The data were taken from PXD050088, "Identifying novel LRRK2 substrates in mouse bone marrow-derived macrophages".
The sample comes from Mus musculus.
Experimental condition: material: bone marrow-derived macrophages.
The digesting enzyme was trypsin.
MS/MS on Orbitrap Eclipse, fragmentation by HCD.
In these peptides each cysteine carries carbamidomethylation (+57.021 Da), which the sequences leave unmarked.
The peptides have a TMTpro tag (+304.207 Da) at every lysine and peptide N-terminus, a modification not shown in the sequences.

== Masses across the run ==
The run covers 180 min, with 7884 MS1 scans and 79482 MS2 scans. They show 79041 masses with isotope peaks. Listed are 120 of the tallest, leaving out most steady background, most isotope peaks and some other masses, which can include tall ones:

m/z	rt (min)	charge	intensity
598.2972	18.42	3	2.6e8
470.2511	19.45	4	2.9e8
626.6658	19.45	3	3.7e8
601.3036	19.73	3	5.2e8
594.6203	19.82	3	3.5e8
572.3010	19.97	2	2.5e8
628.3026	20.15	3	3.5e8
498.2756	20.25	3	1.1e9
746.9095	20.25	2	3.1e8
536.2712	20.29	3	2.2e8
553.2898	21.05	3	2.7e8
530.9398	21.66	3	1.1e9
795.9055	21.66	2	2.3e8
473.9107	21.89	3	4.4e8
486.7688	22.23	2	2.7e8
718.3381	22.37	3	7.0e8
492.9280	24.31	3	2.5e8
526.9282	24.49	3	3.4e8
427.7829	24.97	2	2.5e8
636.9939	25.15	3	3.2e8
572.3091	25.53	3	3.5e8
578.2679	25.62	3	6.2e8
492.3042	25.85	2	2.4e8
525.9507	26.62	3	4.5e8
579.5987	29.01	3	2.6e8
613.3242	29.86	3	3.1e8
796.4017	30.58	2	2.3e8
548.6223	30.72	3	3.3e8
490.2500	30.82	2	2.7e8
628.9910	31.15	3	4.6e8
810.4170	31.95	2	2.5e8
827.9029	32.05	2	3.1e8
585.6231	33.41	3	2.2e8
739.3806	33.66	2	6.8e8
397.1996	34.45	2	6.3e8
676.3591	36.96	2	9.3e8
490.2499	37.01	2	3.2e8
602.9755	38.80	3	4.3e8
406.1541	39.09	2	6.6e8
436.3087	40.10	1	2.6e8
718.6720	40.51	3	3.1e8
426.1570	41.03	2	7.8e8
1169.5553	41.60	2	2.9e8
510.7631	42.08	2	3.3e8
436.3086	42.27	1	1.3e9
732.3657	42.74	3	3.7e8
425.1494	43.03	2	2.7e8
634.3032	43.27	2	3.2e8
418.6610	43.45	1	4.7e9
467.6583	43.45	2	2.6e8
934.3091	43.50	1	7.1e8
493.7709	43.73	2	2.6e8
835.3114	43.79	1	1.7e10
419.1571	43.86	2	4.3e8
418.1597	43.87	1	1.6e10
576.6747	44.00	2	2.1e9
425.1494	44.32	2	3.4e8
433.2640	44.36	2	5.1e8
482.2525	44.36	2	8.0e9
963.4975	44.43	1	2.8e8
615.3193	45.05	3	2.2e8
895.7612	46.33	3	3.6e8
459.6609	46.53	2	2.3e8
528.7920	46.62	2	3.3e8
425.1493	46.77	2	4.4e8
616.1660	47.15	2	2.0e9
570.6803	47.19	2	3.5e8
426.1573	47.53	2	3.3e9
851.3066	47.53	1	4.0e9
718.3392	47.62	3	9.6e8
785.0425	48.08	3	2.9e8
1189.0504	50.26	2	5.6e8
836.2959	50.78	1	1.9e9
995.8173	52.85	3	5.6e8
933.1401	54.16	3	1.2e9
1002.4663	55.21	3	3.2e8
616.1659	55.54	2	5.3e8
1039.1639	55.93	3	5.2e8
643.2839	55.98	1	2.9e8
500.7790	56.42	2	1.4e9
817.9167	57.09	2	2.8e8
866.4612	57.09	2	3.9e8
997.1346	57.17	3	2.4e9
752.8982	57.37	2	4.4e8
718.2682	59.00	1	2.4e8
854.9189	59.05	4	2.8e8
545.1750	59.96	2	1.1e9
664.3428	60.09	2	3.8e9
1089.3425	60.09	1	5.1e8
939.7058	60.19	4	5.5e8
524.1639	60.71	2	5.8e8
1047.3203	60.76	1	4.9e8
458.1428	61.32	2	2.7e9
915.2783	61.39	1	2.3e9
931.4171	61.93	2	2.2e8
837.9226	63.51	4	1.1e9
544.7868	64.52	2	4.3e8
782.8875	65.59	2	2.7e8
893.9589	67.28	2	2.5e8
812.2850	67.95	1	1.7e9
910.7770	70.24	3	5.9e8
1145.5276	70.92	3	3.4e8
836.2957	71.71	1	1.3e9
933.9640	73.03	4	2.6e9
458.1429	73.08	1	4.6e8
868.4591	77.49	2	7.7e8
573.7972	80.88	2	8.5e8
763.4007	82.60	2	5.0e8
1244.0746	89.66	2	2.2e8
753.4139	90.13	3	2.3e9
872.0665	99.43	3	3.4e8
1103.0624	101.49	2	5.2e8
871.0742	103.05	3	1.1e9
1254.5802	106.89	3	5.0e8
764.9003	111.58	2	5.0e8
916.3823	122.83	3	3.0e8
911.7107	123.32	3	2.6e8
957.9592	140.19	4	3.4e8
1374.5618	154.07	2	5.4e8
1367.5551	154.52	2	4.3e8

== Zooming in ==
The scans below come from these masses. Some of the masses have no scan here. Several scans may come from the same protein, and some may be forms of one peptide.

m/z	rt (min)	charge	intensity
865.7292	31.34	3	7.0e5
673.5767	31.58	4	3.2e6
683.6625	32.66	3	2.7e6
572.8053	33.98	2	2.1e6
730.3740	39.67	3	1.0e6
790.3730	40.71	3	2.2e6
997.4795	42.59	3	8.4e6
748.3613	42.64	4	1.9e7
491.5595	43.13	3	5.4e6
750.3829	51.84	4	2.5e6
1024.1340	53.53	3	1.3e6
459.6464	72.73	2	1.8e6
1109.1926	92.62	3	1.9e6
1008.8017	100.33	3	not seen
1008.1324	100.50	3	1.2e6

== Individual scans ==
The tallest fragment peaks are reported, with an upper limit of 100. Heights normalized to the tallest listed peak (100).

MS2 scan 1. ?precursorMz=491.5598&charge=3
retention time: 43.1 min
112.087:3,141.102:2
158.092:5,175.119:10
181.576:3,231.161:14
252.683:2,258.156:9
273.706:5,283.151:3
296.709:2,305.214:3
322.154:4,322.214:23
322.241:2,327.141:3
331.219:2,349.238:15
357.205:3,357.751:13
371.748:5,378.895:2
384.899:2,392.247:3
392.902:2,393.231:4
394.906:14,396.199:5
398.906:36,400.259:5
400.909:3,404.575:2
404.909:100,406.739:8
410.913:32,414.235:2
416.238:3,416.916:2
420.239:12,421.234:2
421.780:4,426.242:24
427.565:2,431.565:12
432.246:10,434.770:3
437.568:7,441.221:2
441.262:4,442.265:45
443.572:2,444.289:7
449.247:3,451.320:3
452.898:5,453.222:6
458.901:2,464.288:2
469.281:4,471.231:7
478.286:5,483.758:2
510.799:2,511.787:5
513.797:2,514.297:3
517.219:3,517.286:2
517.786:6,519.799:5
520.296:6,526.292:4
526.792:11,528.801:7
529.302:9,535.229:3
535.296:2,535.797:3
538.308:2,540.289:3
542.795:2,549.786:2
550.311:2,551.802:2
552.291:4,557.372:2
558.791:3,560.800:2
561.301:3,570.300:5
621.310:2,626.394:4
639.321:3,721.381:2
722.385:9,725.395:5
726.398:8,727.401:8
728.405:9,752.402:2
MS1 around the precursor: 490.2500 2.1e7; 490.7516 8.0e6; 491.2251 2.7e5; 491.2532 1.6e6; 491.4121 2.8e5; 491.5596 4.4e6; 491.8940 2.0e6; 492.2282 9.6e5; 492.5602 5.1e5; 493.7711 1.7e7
Matched peaks: 322.21 = b3-H3PO4^2 | 231.16 = b1^2 | 175.12 = y1 | 258.16 = y2-CH4SO | 400.26 = b5-H3PO4^2 | 371.75 = b4-H3PO4^2 | 158.09 = y1-NH3 | 322.15 = y2 | 535.23 = y5-H3PO4 | 305.21 = whole tag | 112.09 = Imm-R-NH3 | 449.25 = b5^2 | 458.90 = parent-H3PO4^3 | 557.37 = b2-NH3 | 483.76 = b6-H3PO4^2
Matches: {"RLS[Phospho]VGS[Phospho]SM[Oxidation]R": "75%", "RLS[Phospho]VGSS[Phospho]M[Oxidation]R": "15%"}
Localization is not certain.
From: Large neutral amino acids transporter small subunit 4 (Slc43a2, Q8CGA3)

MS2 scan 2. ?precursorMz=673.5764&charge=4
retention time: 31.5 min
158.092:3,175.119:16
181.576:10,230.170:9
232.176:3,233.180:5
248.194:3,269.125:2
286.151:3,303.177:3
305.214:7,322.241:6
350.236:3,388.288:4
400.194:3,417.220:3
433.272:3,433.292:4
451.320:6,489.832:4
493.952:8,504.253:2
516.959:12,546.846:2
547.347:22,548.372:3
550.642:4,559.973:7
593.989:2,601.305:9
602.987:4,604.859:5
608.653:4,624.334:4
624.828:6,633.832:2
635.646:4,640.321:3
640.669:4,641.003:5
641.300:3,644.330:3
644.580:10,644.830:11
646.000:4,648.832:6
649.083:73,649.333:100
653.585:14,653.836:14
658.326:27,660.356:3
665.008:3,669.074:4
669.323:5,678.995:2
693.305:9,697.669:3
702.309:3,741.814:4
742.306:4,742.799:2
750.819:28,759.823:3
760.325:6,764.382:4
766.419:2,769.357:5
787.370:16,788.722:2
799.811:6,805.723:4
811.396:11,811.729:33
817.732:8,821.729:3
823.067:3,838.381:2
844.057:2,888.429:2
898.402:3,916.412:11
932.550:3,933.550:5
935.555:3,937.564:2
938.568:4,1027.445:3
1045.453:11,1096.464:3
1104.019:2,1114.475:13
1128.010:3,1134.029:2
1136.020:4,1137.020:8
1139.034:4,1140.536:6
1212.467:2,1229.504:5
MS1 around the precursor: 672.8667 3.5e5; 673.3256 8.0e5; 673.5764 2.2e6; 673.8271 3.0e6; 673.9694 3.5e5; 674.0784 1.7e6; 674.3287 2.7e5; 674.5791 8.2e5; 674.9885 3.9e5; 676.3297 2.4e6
Matched peaks: 649.33 = parent-H3PO4^4 iso1 | 649.08 = parent-H3PO4^4 | 750.82 = y13-H3PO4^2 | 658.33 = y6 | 547.35 = b4^2 | 787.37 = y7 | 175.12 = y1 | 1114.48 = y10-H3PO4 | 1045.45 = y9 | 916.41 = y8 | 601.31 = y5 | 693.31 = y12-H3PO4^2 | 493.95 = b7^3 | 305.21 = whole tag | 799.81 = y13^2 | 669.32 = parent-NH3^4 | 604.86 = b5^2 | 1229.50 = y11-H3PO4 | 769.36 = y7-H2O | 669.07 = parent-H2O^4 | 433.29 = b2^2 | 489.83 = b3^2 | 635.65 = b10^3 | 640.32 = y6-H2O | 303.18 = y2 | 400.19 = y3-NH3 | 898.40 = y8-H2O | 697.67 = b12^3 | 417.22 = y3 | 641.30 = y6-NH3 | 1027.45 = y9-H2O | 286.15 = y2-NH3 | 433.27 = b1 | 158.09 = y1-NH3 | 504.25 = y4
Matches: {"QKIDDRDS[Phospho]EEEGPSNQR": "99%"}
From: ATP-dependent RNA helicase DDX54 (Ddx54, Q8K4L0)

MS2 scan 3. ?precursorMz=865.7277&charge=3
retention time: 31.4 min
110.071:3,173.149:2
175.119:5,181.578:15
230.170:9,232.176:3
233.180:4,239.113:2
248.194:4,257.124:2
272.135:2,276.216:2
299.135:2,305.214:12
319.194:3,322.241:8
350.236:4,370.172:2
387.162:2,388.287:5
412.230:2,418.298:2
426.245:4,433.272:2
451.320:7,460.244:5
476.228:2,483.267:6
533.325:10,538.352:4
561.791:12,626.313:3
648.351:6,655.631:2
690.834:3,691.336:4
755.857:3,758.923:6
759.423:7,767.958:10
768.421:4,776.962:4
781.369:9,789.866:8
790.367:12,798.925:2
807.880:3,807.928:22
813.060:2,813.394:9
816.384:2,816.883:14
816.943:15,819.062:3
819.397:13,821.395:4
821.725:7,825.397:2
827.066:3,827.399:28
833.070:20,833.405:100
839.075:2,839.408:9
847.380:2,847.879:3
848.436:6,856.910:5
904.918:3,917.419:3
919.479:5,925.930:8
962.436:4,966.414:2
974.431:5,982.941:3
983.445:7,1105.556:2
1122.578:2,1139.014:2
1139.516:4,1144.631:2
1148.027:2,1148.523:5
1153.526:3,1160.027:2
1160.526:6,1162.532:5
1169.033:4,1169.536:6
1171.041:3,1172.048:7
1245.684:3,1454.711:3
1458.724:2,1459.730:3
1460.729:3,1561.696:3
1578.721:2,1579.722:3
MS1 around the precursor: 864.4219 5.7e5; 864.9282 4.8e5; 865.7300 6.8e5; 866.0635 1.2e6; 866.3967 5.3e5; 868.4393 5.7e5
Matched peaks: 833.07 = parent-H3PO4^3 | 305.21 = whole tag | 790.37 = y15-H3PO4^2 iso1 | 561.79 = y11^2 | 533.33 = b2 | 789.87 = y15-H3PO4^2 | 483.27 = y5 | 648.35 = b3 | 175.12 = y1 | 460.24 = b5^2 | 919.48 = b5 | 426.25 = y4 | 691.34 = y13^2 iso1 | 626.31 = y12^2 | 847.88 = y16-H3PO4^2 iso1 | 690.83 = y13^2 | 982.94 = y18-H3PO4^2 | 1579.72 = y15-H3PO4 iso1 | 847.38 = y16-H3PO4^2 | 1105.56 = y11-NH3 | 1122.58 = y11 | 418.30 = b1 | 1578.72 = y15-H3PO4
Matches: {"IDDRDS[Phospho]EEEGPSNQRGPGPR": "99%"}
From: ATP-dependent RNA helicase DDX54 (Ddx54, Q8K4L0)

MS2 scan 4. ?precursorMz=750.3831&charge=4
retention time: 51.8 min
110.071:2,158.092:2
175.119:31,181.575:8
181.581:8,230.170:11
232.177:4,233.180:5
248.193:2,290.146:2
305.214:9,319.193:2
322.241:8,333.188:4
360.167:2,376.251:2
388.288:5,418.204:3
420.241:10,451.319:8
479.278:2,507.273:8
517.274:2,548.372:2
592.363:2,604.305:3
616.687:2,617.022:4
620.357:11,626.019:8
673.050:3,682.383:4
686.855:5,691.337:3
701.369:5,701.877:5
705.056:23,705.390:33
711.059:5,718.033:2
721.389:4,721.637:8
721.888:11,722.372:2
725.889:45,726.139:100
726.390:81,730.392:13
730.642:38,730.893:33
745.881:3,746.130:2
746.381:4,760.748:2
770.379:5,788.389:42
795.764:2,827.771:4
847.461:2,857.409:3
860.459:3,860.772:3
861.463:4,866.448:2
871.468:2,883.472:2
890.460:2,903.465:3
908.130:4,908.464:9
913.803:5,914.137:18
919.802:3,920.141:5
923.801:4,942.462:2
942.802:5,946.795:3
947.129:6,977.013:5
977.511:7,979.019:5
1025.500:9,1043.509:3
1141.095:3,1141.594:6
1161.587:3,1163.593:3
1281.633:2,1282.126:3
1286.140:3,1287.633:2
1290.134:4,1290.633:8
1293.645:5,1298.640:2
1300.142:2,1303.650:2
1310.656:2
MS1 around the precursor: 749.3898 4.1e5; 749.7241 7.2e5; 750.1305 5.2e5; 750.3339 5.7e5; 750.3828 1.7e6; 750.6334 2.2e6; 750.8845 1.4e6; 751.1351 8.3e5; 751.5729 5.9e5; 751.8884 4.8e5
Matched peaks: 726.14 = parent-H3PO4^4 iso1 | 726.39 = parent-H3PO4^4 iso2 | 725.89 = parent-H3PO4^4 | 788.39 = y7 | 175.12 = y1 | 620.36 = b3 | 420.24 = b1 | 1025.50 = y10-H3PO4 | 305.21 = whole tag | 507.27 = b2 | 626.02 = b12^3 | 1290.63 = y21^2 iso1 | 1141.59 = y19-H3PO4^2 iso1 | 686.86 = b10^2 | 770.38 = y7-H2O | 746.38 = parent-NH3^4 iso1 | 861.46 = b6 | 1290.13 = y21^2 | 1141.10 = y19-H3PO4^2 | 1282.13 = y21-NH3^2 iso1 | 745.88 = parent-H2O^4 | 604.31 = y5 | 857.41 = y8-H3PO4 | 691.34 = y6 | 418.20 = y3 | 592.36 = a3 | 722.37 = b11^2 | 290.15 = y2 | 517.27 = y4 | 746.13 = parent-NH3^4 | 158.09 = y1-NH3 | 479.28 = a2 | 1281.63 = y21-NH3^2
Matches: {"DSLPSGPREEAKPAS[Phospho]PSSVQDR": "99%"}
From: Transport and Golgi organization protein 1 homolog (Mia3, Q8BI84)

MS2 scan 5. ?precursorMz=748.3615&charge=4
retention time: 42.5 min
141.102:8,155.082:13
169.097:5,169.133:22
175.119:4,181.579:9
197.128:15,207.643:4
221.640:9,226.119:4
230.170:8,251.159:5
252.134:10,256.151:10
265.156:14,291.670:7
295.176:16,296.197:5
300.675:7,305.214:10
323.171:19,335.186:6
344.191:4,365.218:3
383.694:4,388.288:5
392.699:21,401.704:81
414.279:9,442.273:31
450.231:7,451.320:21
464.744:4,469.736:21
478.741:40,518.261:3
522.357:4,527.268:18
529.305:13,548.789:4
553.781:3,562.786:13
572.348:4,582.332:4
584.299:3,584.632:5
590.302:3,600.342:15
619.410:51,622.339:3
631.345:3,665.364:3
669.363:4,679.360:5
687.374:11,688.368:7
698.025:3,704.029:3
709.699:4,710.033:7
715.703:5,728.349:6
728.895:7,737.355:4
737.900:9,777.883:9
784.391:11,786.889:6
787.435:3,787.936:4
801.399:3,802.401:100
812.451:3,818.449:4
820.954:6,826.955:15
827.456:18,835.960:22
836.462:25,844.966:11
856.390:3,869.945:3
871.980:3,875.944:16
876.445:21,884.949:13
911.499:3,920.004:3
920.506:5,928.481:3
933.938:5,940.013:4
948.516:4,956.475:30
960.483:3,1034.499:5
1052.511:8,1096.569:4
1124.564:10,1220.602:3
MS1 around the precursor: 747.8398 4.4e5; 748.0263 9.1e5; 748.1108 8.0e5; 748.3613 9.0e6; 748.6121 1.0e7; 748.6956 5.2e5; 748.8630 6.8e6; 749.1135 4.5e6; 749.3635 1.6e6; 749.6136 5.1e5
Matched peaks: 802.40 = b5 | 401.70 = b5^2 | 619.41 = y3 | 478.74 = b7^2 | 442.27 = b1 | 956.48 = b7 | 169.13 = internal-PV-CO | 469.74 = b7-H2O^2 | 392.70 = b5-H2O^2 | 451.32 = y1 | 323.17 = internal-PGPA | 527.27 = b8^2 | 600.34 = b3 | 197.13 = internal-PV | 265.16 = b2^2 | 562.79 = b9^2 | 884.95 = y14-H3PO4^2 | 529.31 = b2 | 155.08 = internal-PG | 784.39 = b5-H2O | 687.37 = b4 | 252.13 = internal-PGP | 1124.56 = b9 | 256.15 = b2-H2O^2 | 305.21 = whole tag | 221.64 = b1^2 | 414.28 = a1 | 141.10 = internal-PA-CO | 450.23 = b6^2 | 291.67 = b3-H2O^2 | 300.68 = b3^2 | 335.19 = b4-H2O^2 | 786.89 = y12-H3PO4^2 | 169.10 = internal-PA | 296.20 = internal-PVV | 933.94 = y14^2 | 737.36 = y11-H3PO4^2 | 522.36 = y2 | 344.19 = b4^2 | 582.33 = b3-H2O | 1096.57 = a9 | 226.12 = internal-GPA | 669.36 = b4-H2O | 572.35 = a3 | 553.78 = b9-H2O^2 | 584.30 = internal-PVVNSS | 518.26 = b8-H2O^2 | 928.48 = a7 | 365.22 = internal-PAPV
Matches: {"HSASDPGPAPVVNSSS[Phospho]RSSS[Phospho]PAK": "15%", "HSASDPGPAPVVNS[Phospho]SSRSSS[Phospho]PAK": "15%", "HSASDPGPAPVVNSS[Phospho]SRSSS[Phospho]PAK": "15%", "HSASDPGPAPVVNSSSRS[Phospho]SS[Phospho]PAK": "10%"}
Localization is not certain.
From: Transport and Golgi organization protein 1 homolog (Mia3, Q8BI84), if the peptide is right

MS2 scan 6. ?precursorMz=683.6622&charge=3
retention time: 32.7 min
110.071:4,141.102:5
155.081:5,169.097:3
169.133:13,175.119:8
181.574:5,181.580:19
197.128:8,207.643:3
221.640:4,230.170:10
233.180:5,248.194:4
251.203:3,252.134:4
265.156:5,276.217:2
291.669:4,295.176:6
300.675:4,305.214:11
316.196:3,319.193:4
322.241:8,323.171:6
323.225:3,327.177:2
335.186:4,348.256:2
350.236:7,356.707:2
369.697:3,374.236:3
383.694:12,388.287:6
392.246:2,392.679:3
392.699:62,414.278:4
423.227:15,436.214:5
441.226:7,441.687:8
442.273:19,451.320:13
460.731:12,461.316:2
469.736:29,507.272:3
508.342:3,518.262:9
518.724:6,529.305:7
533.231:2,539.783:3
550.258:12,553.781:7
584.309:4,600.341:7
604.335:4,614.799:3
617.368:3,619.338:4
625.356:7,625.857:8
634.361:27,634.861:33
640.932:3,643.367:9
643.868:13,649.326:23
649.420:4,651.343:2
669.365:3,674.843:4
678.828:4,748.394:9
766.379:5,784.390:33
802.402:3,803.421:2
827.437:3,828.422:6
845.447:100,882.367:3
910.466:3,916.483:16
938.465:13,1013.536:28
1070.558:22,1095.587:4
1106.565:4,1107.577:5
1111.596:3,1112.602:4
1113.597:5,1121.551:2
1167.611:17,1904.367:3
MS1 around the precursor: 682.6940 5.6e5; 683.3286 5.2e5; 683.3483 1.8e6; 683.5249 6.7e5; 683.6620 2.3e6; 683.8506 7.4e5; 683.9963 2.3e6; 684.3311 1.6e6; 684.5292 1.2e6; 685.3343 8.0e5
Matched peaks: 845.45 = y8 | 392.70 = b5-H3PO4^2 | 784.39 = b5-H3PO4 | 469.74 = b7-H3PO4^2 | 1013.54 = y10 | 649.33 = y6 | 1070.56 = y11 | 442.27 = b1 | 1167.61 = y12 | 916.48 = y9 | 423.23 = y8^2 | 938.47 = b7-H3PO4 | 169.13 = internal-PV-CO | 550.26 = y5 | 305.21 = whole tag | 748.39 = y7 | 518.26 = b8-H3PO4^2 | 441.69 = b5^2 | 175.12 = y1 | 197.13 = internal-PV | 553.78 = b9-H3PO4^2 | 529.31 = b2 | 600.34 = b3 | 441.23 = b6-H3PO4^2 | 828.42 = y8-NH3 | 323.17 = internal-PGPA | 518.72 = b7^2 | 436.21 = y4 | 155.08 = internal-PG | 141.10 = internal-PA-CO | 265.16 = b2^2 | 335.19 = b4-H3PO4^2 | 300.68 = b3^2 | 414.28 = a1 | 110.07 = Imm-H | 221.64 = b1^2 | 252.13 = internal-PGP | 291.67 = b3-H2O^2 | 584.31 = y12^2 | 669.37 = b4-H3PO4 | 169.10 = internal-PA | 882.37 = b5 | 827.44 = y8-H2O | 507.27 = y10^2 | 533.23 = y5-NH3
Matches: {"HSAS[Phospho]DPGPAPVVNSSSR": "99%"}
From: Transport and Golgi organization protein 1 homolog (Mia3, Q8BI84)

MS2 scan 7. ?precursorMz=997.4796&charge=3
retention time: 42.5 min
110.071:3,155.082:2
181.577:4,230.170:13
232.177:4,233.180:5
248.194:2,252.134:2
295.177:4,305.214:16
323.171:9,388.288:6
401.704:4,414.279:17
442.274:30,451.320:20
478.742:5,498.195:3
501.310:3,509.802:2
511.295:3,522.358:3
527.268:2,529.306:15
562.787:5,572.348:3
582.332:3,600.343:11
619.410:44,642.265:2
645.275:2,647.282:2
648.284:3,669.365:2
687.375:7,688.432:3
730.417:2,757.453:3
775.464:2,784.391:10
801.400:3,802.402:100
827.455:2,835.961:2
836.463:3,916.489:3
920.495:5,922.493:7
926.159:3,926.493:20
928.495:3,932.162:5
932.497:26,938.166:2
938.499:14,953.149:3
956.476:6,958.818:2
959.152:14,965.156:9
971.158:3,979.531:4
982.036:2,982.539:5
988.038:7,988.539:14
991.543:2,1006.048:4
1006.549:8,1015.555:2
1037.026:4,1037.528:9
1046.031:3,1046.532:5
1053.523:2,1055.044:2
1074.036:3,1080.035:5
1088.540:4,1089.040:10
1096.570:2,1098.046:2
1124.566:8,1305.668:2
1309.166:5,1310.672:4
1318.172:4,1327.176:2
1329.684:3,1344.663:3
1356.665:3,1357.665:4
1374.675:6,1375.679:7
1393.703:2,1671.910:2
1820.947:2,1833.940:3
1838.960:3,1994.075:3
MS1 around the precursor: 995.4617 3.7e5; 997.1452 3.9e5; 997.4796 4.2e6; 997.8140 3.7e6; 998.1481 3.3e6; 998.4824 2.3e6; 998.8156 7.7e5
Matched peaks: 802.40 = b5 | 619.41 = y3 | 442.27 = b1 | 451.32 = y1 | 414.28 = a1 | 305.21 = whole tag | 529.31 = b2 | 600.34 = b3 | 784.39 = b5-H2O | 323.17 = internal-PGPA | 1124.57 = b9 | 687.38 = b4 | 956.48 = b7 | 1046.53 = y18-H3PO4^2 iso1 | 478.74 = b7^2 | 562.79 = b9^2 | 401.70 = b5^2 | 1046.03 = y18-H3PO4^2 | 572.35 = a3 | 688.43 = y4-H3PO4 | 501.31 = a2 | 582.33 = b3-H2O | 522.36 = y2 | 110.07 = Imm-H | 511.30 = b2-H2O | 527.27 = b8^2 | 252.13 = internal-PGP | 669.37 = b4-H2O | 1096.57 = a9 | 775.46 = y5-H3PO4 | 509.80 = y7-H3PO4^2 | 155.08 = internal-PG | 1053.52 = b8
Matches: {"HSASDPGPAPVVNSSS[Phospho]RSSS[Phospho]PAK": "30%", "HSASDPGPAPVVNSS[Phospho]SRSSS[Phospho]PAK": "20%", "HSASDPGPAPVVNS[Phospho]SSRSSS[Phospho]PAK": "20%", "HSASDPGPAPVVNSSSRS[Phospho]SS[Phospho]PAK": "10%"}
Localization is not certain.
From: Transport and Golgi organization protein 1 homolog (Mia3, Q8BI84)

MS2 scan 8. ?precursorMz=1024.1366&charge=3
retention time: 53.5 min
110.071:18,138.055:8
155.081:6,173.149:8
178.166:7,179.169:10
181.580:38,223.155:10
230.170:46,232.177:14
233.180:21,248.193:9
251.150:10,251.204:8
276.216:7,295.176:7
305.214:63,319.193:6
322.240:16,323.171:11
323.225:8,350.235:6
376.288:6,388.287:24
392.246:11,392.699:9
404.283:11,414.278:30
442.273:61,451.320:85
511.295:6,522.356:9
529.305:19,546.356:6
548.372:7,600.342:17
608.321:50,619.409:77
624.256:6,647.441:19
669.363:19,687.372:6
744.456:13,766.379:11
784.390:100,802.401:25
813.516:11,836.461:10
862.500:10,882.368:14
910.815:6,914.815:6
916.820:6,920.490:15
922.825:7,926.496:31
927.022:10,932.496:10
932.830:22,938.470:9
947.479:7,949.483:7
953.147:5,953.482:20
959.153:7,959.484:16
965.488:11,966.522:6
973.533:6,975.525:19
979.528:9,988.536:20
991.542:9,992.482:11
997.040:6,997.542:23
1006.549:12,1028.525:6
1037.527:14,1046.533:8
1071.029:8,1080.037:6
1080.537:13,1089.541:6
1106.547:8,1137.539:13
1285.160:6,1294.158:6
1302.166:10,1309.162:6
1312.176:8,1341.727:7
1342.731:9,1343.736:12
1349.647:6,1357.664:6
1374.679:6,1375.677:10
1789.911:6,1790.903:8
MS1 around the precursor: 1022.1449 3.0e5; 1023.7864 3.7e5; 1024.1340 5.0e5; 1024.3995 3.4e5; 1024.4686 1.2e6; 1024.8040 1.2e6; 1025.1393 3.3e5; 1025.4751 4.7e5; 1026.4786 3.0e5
Matched peaks: 784.39 = b5-H3PO4 | 451.32 = y1 | 619.41 = y3 | 305.21 = whole tag | 442.27 = b1 | 414.28 = a1 | 529.31 = b2 | 669.36 = b4-H3PO4 | 110.07 = Imm-H | 600.34 = b3 | 882.37 = b5 | 323.17 = internal-PGPA | 862.50 = y6-H3PO4 | 938.47 = b7-H3PO4 | 392.70 = b5-H3PO4^2 | 522.36 = y2 | 1106.55 = b9-H3PO4 | 511.30 = b2-H2O
Matches: {"HSAS[Phospho]DPGPAPVVNSSS[Phospho]RSSS[Phospho]PAK": "20%", "HSAS[Phospho]DPGPAPVVNSS[Phospho]SRSSS[Phospho]PAK": "15%", "HSAS[Phospho]DPGPAPVVNS[Phospho]SSRSSS[Phospho]PAK": "10%", "HSAS[Phospho]DPGPAPVVNSSS[Phospho]RS[Phospho]SSPAK": "5%"}
Localization is not certain.
From: Transport and Golgi organization protein 1 homolog (Mia3, Q8BI84), if the peptide is right

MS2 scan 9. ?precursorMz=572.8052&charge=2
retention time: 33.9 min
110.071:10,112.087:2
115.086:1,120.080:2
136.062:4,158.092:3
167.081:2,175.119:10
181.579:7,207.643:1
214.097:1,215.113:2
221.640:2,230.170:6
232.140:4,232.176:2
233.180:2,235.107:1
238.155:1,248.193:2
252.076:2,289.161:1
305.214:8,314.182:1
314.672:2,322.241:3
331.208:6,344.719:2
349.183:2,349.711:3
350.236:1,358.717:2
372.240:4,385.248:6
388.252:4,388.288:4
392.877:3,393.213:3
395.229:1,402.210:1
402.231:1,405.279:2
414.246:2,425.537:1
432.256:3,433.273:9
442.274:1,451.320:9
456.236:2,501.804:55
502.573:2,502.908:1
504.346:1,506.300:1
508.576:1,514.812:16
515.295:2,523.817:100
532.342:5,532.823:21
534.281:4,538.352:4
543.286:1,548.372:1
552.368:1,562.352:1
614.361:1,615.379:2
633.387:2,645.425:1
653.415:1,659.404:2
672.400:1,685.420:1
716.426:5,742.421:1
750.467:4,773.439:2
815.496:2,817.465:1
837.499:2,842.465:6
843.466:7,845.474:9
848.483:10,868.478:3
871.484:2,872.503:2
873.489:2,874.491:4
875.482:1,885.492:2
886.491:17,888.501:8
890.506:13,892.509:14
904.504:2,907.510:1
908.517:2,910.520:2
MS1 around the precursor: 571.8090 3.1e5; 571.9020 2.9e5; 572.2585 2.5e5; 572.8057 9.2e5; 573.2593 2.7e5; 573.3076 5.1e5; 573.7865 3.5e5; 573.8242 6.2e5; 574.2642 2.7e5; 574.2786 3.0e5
Matched peaks: 523.82 = parent-H3PO4^2 | 175.12 = y1 | 433.27 = b1 | 305.21 = whole tag | 331.21 = y3 | 532.34 = b2 | 716.43 = b4-H3PO4 | 232.14 = y2 | 158.09 = y1-NH3 | 515.30 = y5-H3PO4 | 615.38 = b3-H2O | 405.28 = a1 | 414.25 = y4-H3PO4 | 633.39 = b3 | 815.50 = b5-H3PO4 | 215.11 = y2-NH3 | 112.09 = Imm-R-NH3 | 614.36 = y6-H3PO4 | 504.35 = a2 | 314.18 = y3-NH3
Matches: {"QVTT[Phospho]VGR": "75%", "QVT[Phospho]TVGR": "25%"}
Localization is not certain.
From: Large neutral amino acids transporter small subunit 4 (Slc43a2, Q8CGA3)

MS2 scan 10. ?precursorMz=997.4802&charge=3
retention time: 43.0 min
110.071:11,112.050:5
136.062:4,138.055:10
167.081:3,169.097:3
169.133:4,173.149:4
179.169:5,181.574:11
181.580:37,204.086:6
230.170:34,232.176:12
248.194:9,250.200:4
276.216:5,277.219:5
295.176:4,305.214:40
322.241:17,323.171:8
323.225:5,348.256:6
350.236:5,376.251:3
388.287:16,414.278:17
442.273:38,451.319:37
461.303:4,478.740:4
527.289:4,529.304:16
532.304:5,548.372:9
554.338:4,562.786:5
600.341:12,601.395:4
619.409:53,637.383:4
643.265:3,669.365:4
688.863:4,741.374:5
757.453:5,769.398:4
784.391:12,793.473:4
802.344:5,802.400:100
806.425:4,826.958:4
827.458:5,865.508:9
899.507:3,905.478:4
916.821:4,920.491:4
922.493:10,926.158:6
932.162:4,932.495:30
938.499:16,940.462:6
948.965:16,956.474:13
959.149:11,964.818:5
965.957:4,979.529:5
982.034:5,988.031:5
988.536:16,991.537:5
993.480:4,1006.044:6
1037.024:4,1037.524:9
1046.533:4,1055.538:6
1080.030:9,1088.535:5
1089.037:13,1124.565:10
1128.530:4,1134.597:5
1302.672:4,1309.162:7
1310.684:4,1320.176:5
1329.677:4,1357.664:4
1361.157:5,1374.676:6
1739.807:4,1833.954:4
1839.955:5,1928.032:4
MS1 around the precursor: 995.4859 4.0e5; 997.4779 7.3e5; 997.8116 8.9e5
Matched peaks: 802.40 = b5 | 619.41 = y3 | 305.21 = whole tag | 442.27 = b1 | 451.32 = y1 | 414.28 = a1 | 529.30 = b2 | 956.47 = b7 | 784.39 = b5-H2O | 600.34 = b3 | 110.07 = Imm-H | 1124.57 = b9 | 323.17 = internal-PGPA | 562.79 = b9^2 | 964.82 = parent-H3PO4^3 | 478.74 = b7^2 | 793.47 = y5 | 1302.67 = b11-H2O | 601.40 = y3-H2O | 669.37 = b4-H2O
Matches: {"HSASDPGPAPVVNSSS[Phospho]RS[Phospho]SSPAK": "10%", "HSASDPGPAPVVNSS[Phospho]SRS[Phospho]SSPAK": "10%", "HSASDPGPAPVVNSS[Phospho]S[Phospho]RSSSPAK": "10%", "HSASDPGPAPVVNS[Phospho]SSRS[Phospho]SSPAK": "10%"}
Localization is not certain.
From: Transport and Golgi organization protein 1 homolog (Mia3, Q8BI84), if the peptide is right

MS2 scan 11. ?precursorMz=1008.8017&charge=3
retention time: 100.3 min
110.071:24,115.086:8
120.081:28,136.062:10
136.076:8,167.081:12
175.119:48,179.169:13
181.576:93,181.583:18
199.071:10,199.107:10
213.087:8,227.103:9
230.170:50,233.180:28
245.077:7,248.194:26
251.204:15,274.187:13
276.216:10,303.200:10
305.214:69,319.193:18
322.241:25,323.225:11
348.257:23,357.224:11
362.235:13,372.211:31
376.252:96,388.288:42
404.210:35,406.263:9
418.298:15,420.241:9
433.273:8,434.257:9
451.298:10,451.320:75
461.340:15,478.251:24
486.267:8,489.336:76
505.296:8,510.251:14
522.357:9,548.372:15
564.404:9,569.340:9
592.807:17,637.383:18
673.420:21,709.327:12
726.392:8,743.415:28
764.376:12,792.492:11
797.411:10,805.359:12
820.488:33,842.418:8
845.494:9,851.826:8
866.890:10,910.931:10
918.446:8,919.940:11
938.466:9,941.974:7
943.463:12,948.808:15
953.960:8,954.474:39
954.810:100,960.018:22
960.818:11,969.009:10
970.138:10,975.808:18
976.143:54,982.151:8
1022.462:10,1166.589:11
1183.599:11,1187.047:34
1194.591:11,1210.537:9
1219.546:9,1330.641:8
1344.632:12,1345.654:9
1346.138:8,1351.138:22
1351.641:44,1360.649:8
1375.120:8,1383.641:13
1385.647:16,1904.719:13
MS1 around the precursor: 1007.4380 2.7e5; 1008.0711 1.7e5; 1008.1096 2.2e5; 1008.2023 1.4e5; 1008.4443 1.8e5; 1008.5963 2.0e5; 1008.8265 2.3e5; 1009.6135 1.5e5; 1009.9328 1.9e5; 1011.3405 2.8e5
Matched peaks: 376.25 = b1 | 489.34 = b2 | 305.21 = whole tag | 175.12 = y1 | 404.21 = y6^2 | 820.49 = b5 | 372.21 = y6-CH4SO^2 | 120.08 = Imm-F | 743.42 = y6-CH4SO | 478.25 = y8-CH4SO^2 | 348.26 = a1 | 673.42 = b4 | 461.34 = a2 | 510.25 = y8^2 | 274.19 = y2 | 1344.63 = y11-H2O | 357.22 = y3-CH4SO | 1183.60 = y10-CH4SO | 792.49 = a5 | 486.27 = y4-CH4SO
Matches: {"ALPSFPTS[Phospho]ECVSDVEPDTREM[Oxidation]VR as its M+2 isotope": "40%", "ALPSFPTSECVS[Phospho]DVEPDTREM[Oxidation]VR as its M+2 isotope": "25%", "ALPSFPT[Phospho]SECVSDVEPDTREM[Oxidation]VR as its M+2 isotope": "20%"}
Localization is not certain.
From: ATP-dependent RNA helicase DDX54 (Ddx54, Q8K4L0)

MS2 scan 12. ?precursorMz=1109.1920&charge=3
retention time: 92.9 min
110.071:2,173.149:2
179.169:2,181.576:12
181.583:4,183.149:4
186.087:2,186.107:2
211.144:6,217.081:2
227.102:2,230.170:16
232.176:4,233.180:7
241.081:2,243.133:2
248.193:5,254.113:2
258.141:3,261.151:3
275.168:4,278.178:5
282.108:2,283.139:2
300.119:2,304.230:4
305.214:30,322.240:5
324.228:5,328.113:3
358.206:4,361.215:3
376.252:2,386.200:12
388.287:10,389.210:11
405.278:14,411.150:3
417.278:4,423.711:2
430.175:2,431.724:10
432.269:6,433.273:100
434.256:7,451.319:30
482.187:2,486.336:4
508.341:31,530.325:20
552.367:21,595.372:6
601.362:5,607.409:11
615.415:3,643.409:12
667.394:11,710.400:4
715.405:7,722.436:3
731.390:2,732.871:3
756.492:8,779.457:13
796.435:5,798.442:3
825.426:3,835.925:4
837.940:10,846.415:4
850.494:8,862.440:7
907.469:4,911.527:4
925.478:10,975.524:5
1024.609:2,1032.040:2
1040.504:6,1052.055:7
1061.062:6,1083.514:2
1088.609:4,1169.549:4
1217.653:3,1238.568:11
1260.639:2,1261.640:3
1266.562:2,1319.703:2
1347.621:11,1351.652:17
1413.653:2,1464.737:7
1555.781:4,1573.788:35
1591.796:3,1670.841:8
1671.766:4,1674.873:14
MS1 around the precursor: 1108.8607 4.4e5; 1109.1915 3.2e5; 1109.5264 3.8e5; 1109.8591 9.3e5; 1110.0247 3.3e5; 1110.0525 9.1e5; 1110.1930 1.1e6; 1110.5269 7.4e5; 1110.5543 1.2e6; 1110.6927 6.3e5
Matched peaks: 433.27 = b1 | 508.34 = y2 | 451.32 = y1 | 305.21 = whole tag | 530.33 = b2 | 405.28 = a1 | 779.46 = y5 | 607.41 = y3 | 850.49 = y6 | 862.44 = b5 | 715.41 = b4 | 601.36 = b3 | 975.52 = b6 | 1088.61 = b7 | 911.53 = b6-CH4SO | 722.44 = y4 | 1217.65 = b8 | 798.44 = b5-CH4SO | 430.18 = internal-PANM[Oxidation] | 283.14 = internal-PAN | 1024.61 = b7-CH4SO
Matches: {"QPANM[Oxidation]ILETGQESETTS[Phospho]EEAGDVGK": "30%", "QPANM[Oxidation]ILETGQES[Phospho]ETTSEEAGDVGK": "20%", "QPANM[Oxidation]ILETGQESETT[Phospho]SEEAGDVGK": "15%", "QPANM[Oxidation]ILET[Phospho]GQESETTSEEAGDVGK": "15%"}
Localization is not certain.
From: Transport and Golgi organization protein 1 homolog (Mia3, Q8BI84), if the peptide is right

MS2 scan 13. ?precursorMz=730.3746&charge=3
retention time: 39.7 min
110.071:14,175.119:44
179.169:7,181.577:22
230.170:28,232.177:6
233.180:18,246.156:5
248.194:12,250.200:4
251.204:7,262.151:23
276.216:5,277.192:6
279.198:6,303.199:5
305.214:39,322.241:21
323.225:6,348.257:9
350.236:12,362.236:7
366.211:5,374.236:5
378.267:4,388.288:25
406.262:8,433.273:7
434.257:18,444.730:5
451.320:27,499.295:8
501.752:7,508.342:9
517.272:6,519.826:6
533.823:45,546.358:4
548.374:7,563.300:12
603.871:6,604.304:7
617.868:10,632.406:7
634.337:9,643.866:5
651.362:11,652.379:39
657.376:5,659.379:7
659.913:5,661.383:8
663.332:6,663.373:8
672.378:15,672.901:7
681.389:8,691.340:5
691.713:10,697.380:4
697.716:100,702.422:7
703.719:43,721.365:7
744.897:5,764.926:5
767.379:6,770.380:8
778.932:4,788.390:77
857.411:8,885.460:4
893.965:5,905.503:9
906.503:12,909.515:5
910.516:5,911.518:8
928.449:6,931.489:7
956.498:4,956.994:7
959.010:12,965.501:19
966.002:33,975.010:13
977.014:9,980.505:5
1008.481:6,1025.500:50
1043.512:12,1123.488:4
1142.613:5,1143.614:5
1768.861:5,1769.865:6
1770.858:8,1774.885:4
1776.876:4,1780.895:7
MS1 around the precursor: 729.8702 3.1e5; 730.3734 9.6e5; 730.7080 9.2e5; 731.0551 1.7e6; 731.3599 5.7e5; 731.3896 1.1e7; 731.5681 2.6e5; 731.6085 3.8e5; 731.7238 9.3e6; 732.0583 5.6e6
Relative to scan 4, this peptide measures about 809.40 Da lighter. The peaks in common include scan 4's y1, y4, y5, y6 and y7.
Matched peaks: 697.72 = parent-H3PO4^3 | 788.39 = y7 | 1025.50 = y10-H3PO4 | 533.82 = b4^2 | 175.12 = y1 | 652.38 = b7-H3PO4^2 | 305.21 = whole tag | 434.26 = b1 | 563.30 = b2 | 959.01 = b13-H3PO4^2 | 617.87 = b6^2 | 634.34 = b3 | 857.41 = y8-H3PO4 | 770.38 = y7-H2O | 406.26 = a1 | 604.30 = y5 | 517.27 = y4 | 928.45 = y9-H3PO4 | 691.34 = y6 | 764.93 = y12-H3PO4^2 | 1123.49 = y10
Matches: {"EEAKPAS[Phospho]PSSVQDR": "99%"}
From: Transport and Golgi organization protein 1 homolog (Mia3, Q8BI84)

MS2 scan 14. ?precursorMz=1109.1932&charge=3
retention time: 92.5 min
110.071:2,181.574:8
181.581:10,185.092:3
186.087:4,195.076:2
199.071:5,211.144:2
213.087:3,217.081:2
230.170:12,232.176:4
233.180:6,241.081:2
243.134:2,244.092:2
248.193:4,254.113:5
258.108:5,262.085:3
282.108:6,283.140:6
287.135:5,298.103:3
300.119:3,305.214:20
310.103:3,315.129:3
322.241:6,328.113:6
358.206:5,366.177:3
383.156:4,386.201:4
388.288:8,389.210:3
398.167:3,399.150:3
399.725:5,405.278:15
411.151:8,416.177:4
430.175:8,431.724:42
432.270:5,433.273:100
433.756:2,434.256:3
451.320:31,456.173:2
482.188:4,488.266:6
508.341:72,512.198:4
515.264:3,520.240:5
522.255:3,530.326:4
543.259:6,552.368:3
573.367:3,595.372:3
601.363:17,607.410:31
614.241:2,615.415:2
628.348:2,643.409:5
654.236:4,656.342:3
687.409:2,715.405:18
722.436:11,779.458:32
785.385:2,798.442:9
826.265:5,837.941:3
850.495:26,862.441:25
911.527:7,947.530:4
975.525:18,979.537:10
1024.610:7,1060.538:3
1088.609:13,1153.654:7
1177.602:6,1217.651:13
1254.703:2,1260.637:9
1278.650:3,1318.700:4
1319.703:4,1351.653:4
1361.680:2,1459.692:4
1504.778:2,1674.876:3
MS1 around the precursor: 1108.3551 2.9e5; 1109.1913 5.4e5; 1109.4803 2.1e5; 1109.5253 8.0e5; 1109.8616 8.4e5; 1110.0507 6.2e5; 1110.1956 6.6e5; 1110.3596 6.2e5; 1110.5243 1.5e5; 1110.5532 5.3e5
Matched peaks: 433.27 = b1 | 508.34 = y2 | 779.46 = y5 | 607.41 = y3 | 451.32 = y1 | 850.50 = y6 | 862.44 = b5 | 305.21 = whole tag | 975.53 = b6 | 715.41 = b4 | 601.36 = b3 | 405.28 = a1 | 1217.65 = b8 | 1088.61 = b7 | 722.44 = y4 | 979.54 = y7 | 798.44 = b5-CH4SO | 430.18 = internal-PANM[Oxidation] | 911.53 = b6-CH4SO | 1153.65 = b8-CH4SO | 1024.61 = b7-CH4SO | 543.26 = internal-PANM[Oxidation]I | 283.14 = internal-PAN | 1177.60 = y9-H3PO4 | 287.14 = internal-TGQ | 199.07 = internal-ES-H2O | 258.11 = internal-QE | 1319.70 = b9 iso1 | 186.09 = internal-AN | 416.18 = internal-ETGQ | 1318.70 = b9 | 947.53 = a6 | 530.33 = b2 | 262.09 = internal-NM[Oxidation] | 1278.65 = y10-H3PO4 | 573.37 = a3 | 315.13 = internal-GQE | 656.34 = internal-PANM[Oxidation]IL | 217.08 = internal-ES | 687.41 = a4 | 244.09 = internal-AGD | 243.13 = internal-LE | 1254.70 = b9-CH4SO
Matches: {"QPANM[Oxidation]ILETGQESETTS[Phospho]EEAGDVGK": "80%", "QPANM[Oxidation]ILETGQESETT[Phospho]SEEAGDVGK": "10%"}
Localization is not certain.
From: Transport and Golgi organization protein 1 homolog (Mia3, Q8BI84)

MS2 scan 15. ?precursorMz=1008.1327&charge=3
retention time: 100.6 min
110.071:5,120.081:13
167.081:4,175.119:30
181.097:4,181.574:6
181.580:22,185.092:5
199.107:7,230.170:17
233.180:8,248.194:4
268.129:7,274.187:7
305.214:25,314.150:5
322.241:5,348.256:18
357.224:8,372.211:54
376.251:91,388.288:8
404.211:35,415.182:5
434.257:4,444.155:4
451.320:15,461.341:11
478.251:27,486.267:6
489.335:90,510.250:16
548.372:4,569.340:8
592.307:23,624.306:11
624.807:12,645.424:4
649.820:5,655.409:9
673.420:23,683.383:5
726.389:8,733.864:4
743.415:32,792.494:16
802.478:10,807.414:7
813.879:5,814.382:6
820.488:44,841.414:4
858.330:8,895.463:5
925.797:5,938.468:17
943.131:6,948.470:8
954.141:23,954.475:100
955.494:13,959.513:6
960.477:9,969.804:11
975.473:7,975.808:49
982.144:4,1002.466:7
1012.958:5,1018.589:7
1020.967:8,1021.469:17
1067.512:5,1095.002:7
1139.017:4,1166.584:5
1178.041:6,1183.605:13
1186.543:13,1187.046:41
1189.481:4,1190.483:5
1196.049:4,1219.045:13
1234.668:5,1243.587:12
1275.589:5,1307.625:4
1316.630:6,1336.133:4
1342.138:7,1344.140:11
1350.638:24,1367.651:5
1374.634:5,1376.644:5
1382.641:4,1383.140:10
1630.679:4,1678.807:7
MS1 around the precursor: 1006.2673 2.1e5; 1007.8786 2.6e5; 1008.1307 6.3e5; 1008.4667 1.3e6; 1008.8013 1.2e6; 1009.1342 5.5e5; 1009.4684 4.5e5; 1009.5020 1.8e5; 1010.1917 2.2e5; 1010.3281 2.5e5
Matched peaks: 376.25 = b1 | 489.34 = b2 | 372.21 = y6-CH4SO^2 | 820.49 = b5 | 404.21 = y6^2 | 743.42 = y6-CH4SO | 175.12 = y1 | 478.25 = y8-CH4SO^2 | 305.21 = whole tag | 673.42 = b4 | 592.31 = y10-CH4SO^2 | 348.26 = a1 | 792.49 = a5 | 510.25 = y8^2 | 1183.61 = y10-CH4SO | 955.49 = y8-CH4SO | 120.08 = Imm-F | 624.81 = y10^2 iso1 | 624.31 = y10^2 | 461.34 = a2 | 802.48 = b5-H2O | 655.41 = b4-H2O | 357.22 = y3-CH4SO | 1002.47 = parent-NH3^3 | 807.41 = y6 | 975.47 = parent-H3PO4^3 | 274.19 = y2 | 1018.59 = b7 | 486.27 = y4-CH4SO | 1234.67 = b9 | 415.18 = internal-PTSE | 645.42 = a4
Matches: {"ALPSFPTSECVS[Phospho]DVEPDTREM[Oxidation]VR": "80%", "ALPSFPTS[Phospho]ECVSDVEPDTREM[Oxidation]VR": "20%"}
Localization is not certain.
From: ATP-dependent RNA helicase DDX54 (Ddx54, Q8K4L0)

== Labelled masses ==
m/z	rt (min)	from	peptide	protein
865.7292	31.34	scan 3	IDDRDS[Phospho]EEEGPSNQRGPGPR	Ddx54
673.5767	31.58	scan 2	QKIDDRDS[Phospho]EEEGPSNQR	Ddx54
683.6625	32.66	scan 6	HSAS[Phospho]DPGPAPVVNSSSR	Mia3
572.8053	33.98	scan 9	QVTT[Phospho]VGR (site uncertain)	Slc43a2
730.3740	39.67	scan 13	EEAKPAS[Phospho]PSSVQDR	Mia3
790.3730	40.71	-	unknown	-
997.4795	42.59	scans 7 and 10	HSASDPGPAPVVNSSS[Phospho]RSSS[Phospho]PAK (site uncertain)	Mia3
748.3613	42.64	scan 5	HSASDPGPAPVVNSSS[Phospho]RSSS[Phospho]PAK (only a guess)	Mia3, if the peptide is right
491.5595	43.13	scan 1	RLS[Phospho]VGS[Phospho]SM[Oxidation]R (site uncertain)	Slc43a2
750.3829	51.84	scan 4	DSLPSGPREEAKPAS[Phospho]PSSVQDR	Mia3
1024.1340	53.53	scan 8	HSAS[Phospho]DPGPAPVVNSSS[Phospho]RSSS[Phospho]PAK (only a guess)	Mia3, if the peptide is right
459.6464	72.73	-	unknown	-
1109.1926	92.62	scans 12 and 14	QPANM[Oxidation]ILETGQESETTS[Phospho]EEAGDVGK (site uncertain)	Mia3
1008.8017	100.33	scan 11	ALPSFPTS[Phospho]ECVSDVEPDTREM[Oxidation]VR as its M+2 isotope (site uncertain)	Ddx54
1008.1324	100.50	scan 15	ALPSFPTSECVS[Phospho]DVEPDTREM[Oxidation]VR (site uncertain)	Ddx54

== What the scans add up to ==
- Scans 1 and 9: 2 peptides of Large neutral amino acids transporter small subunit 4 (Slc43a2, Q8CGA3). These scans cover residues 265-280 of its 568 residues.
- Scans 2, 3, 11 and 15: 3 peptides of ATP-dependent RNA helicase DDX54 (Ddx54, Q8K4L0). These scans cover residues 63-85 and 767-788 of its 874 residues.
- Scans 4, 6, 7, 13 and 14: 5 peptides of Transport and Golgi organization protein 1 homolog (Mia3, Q8BI84). These scans cover residues 756-780, 1751-1773 and 1901-1922 of its 1930 residues. Scans 5, 8, 10 and 12 may belong here too.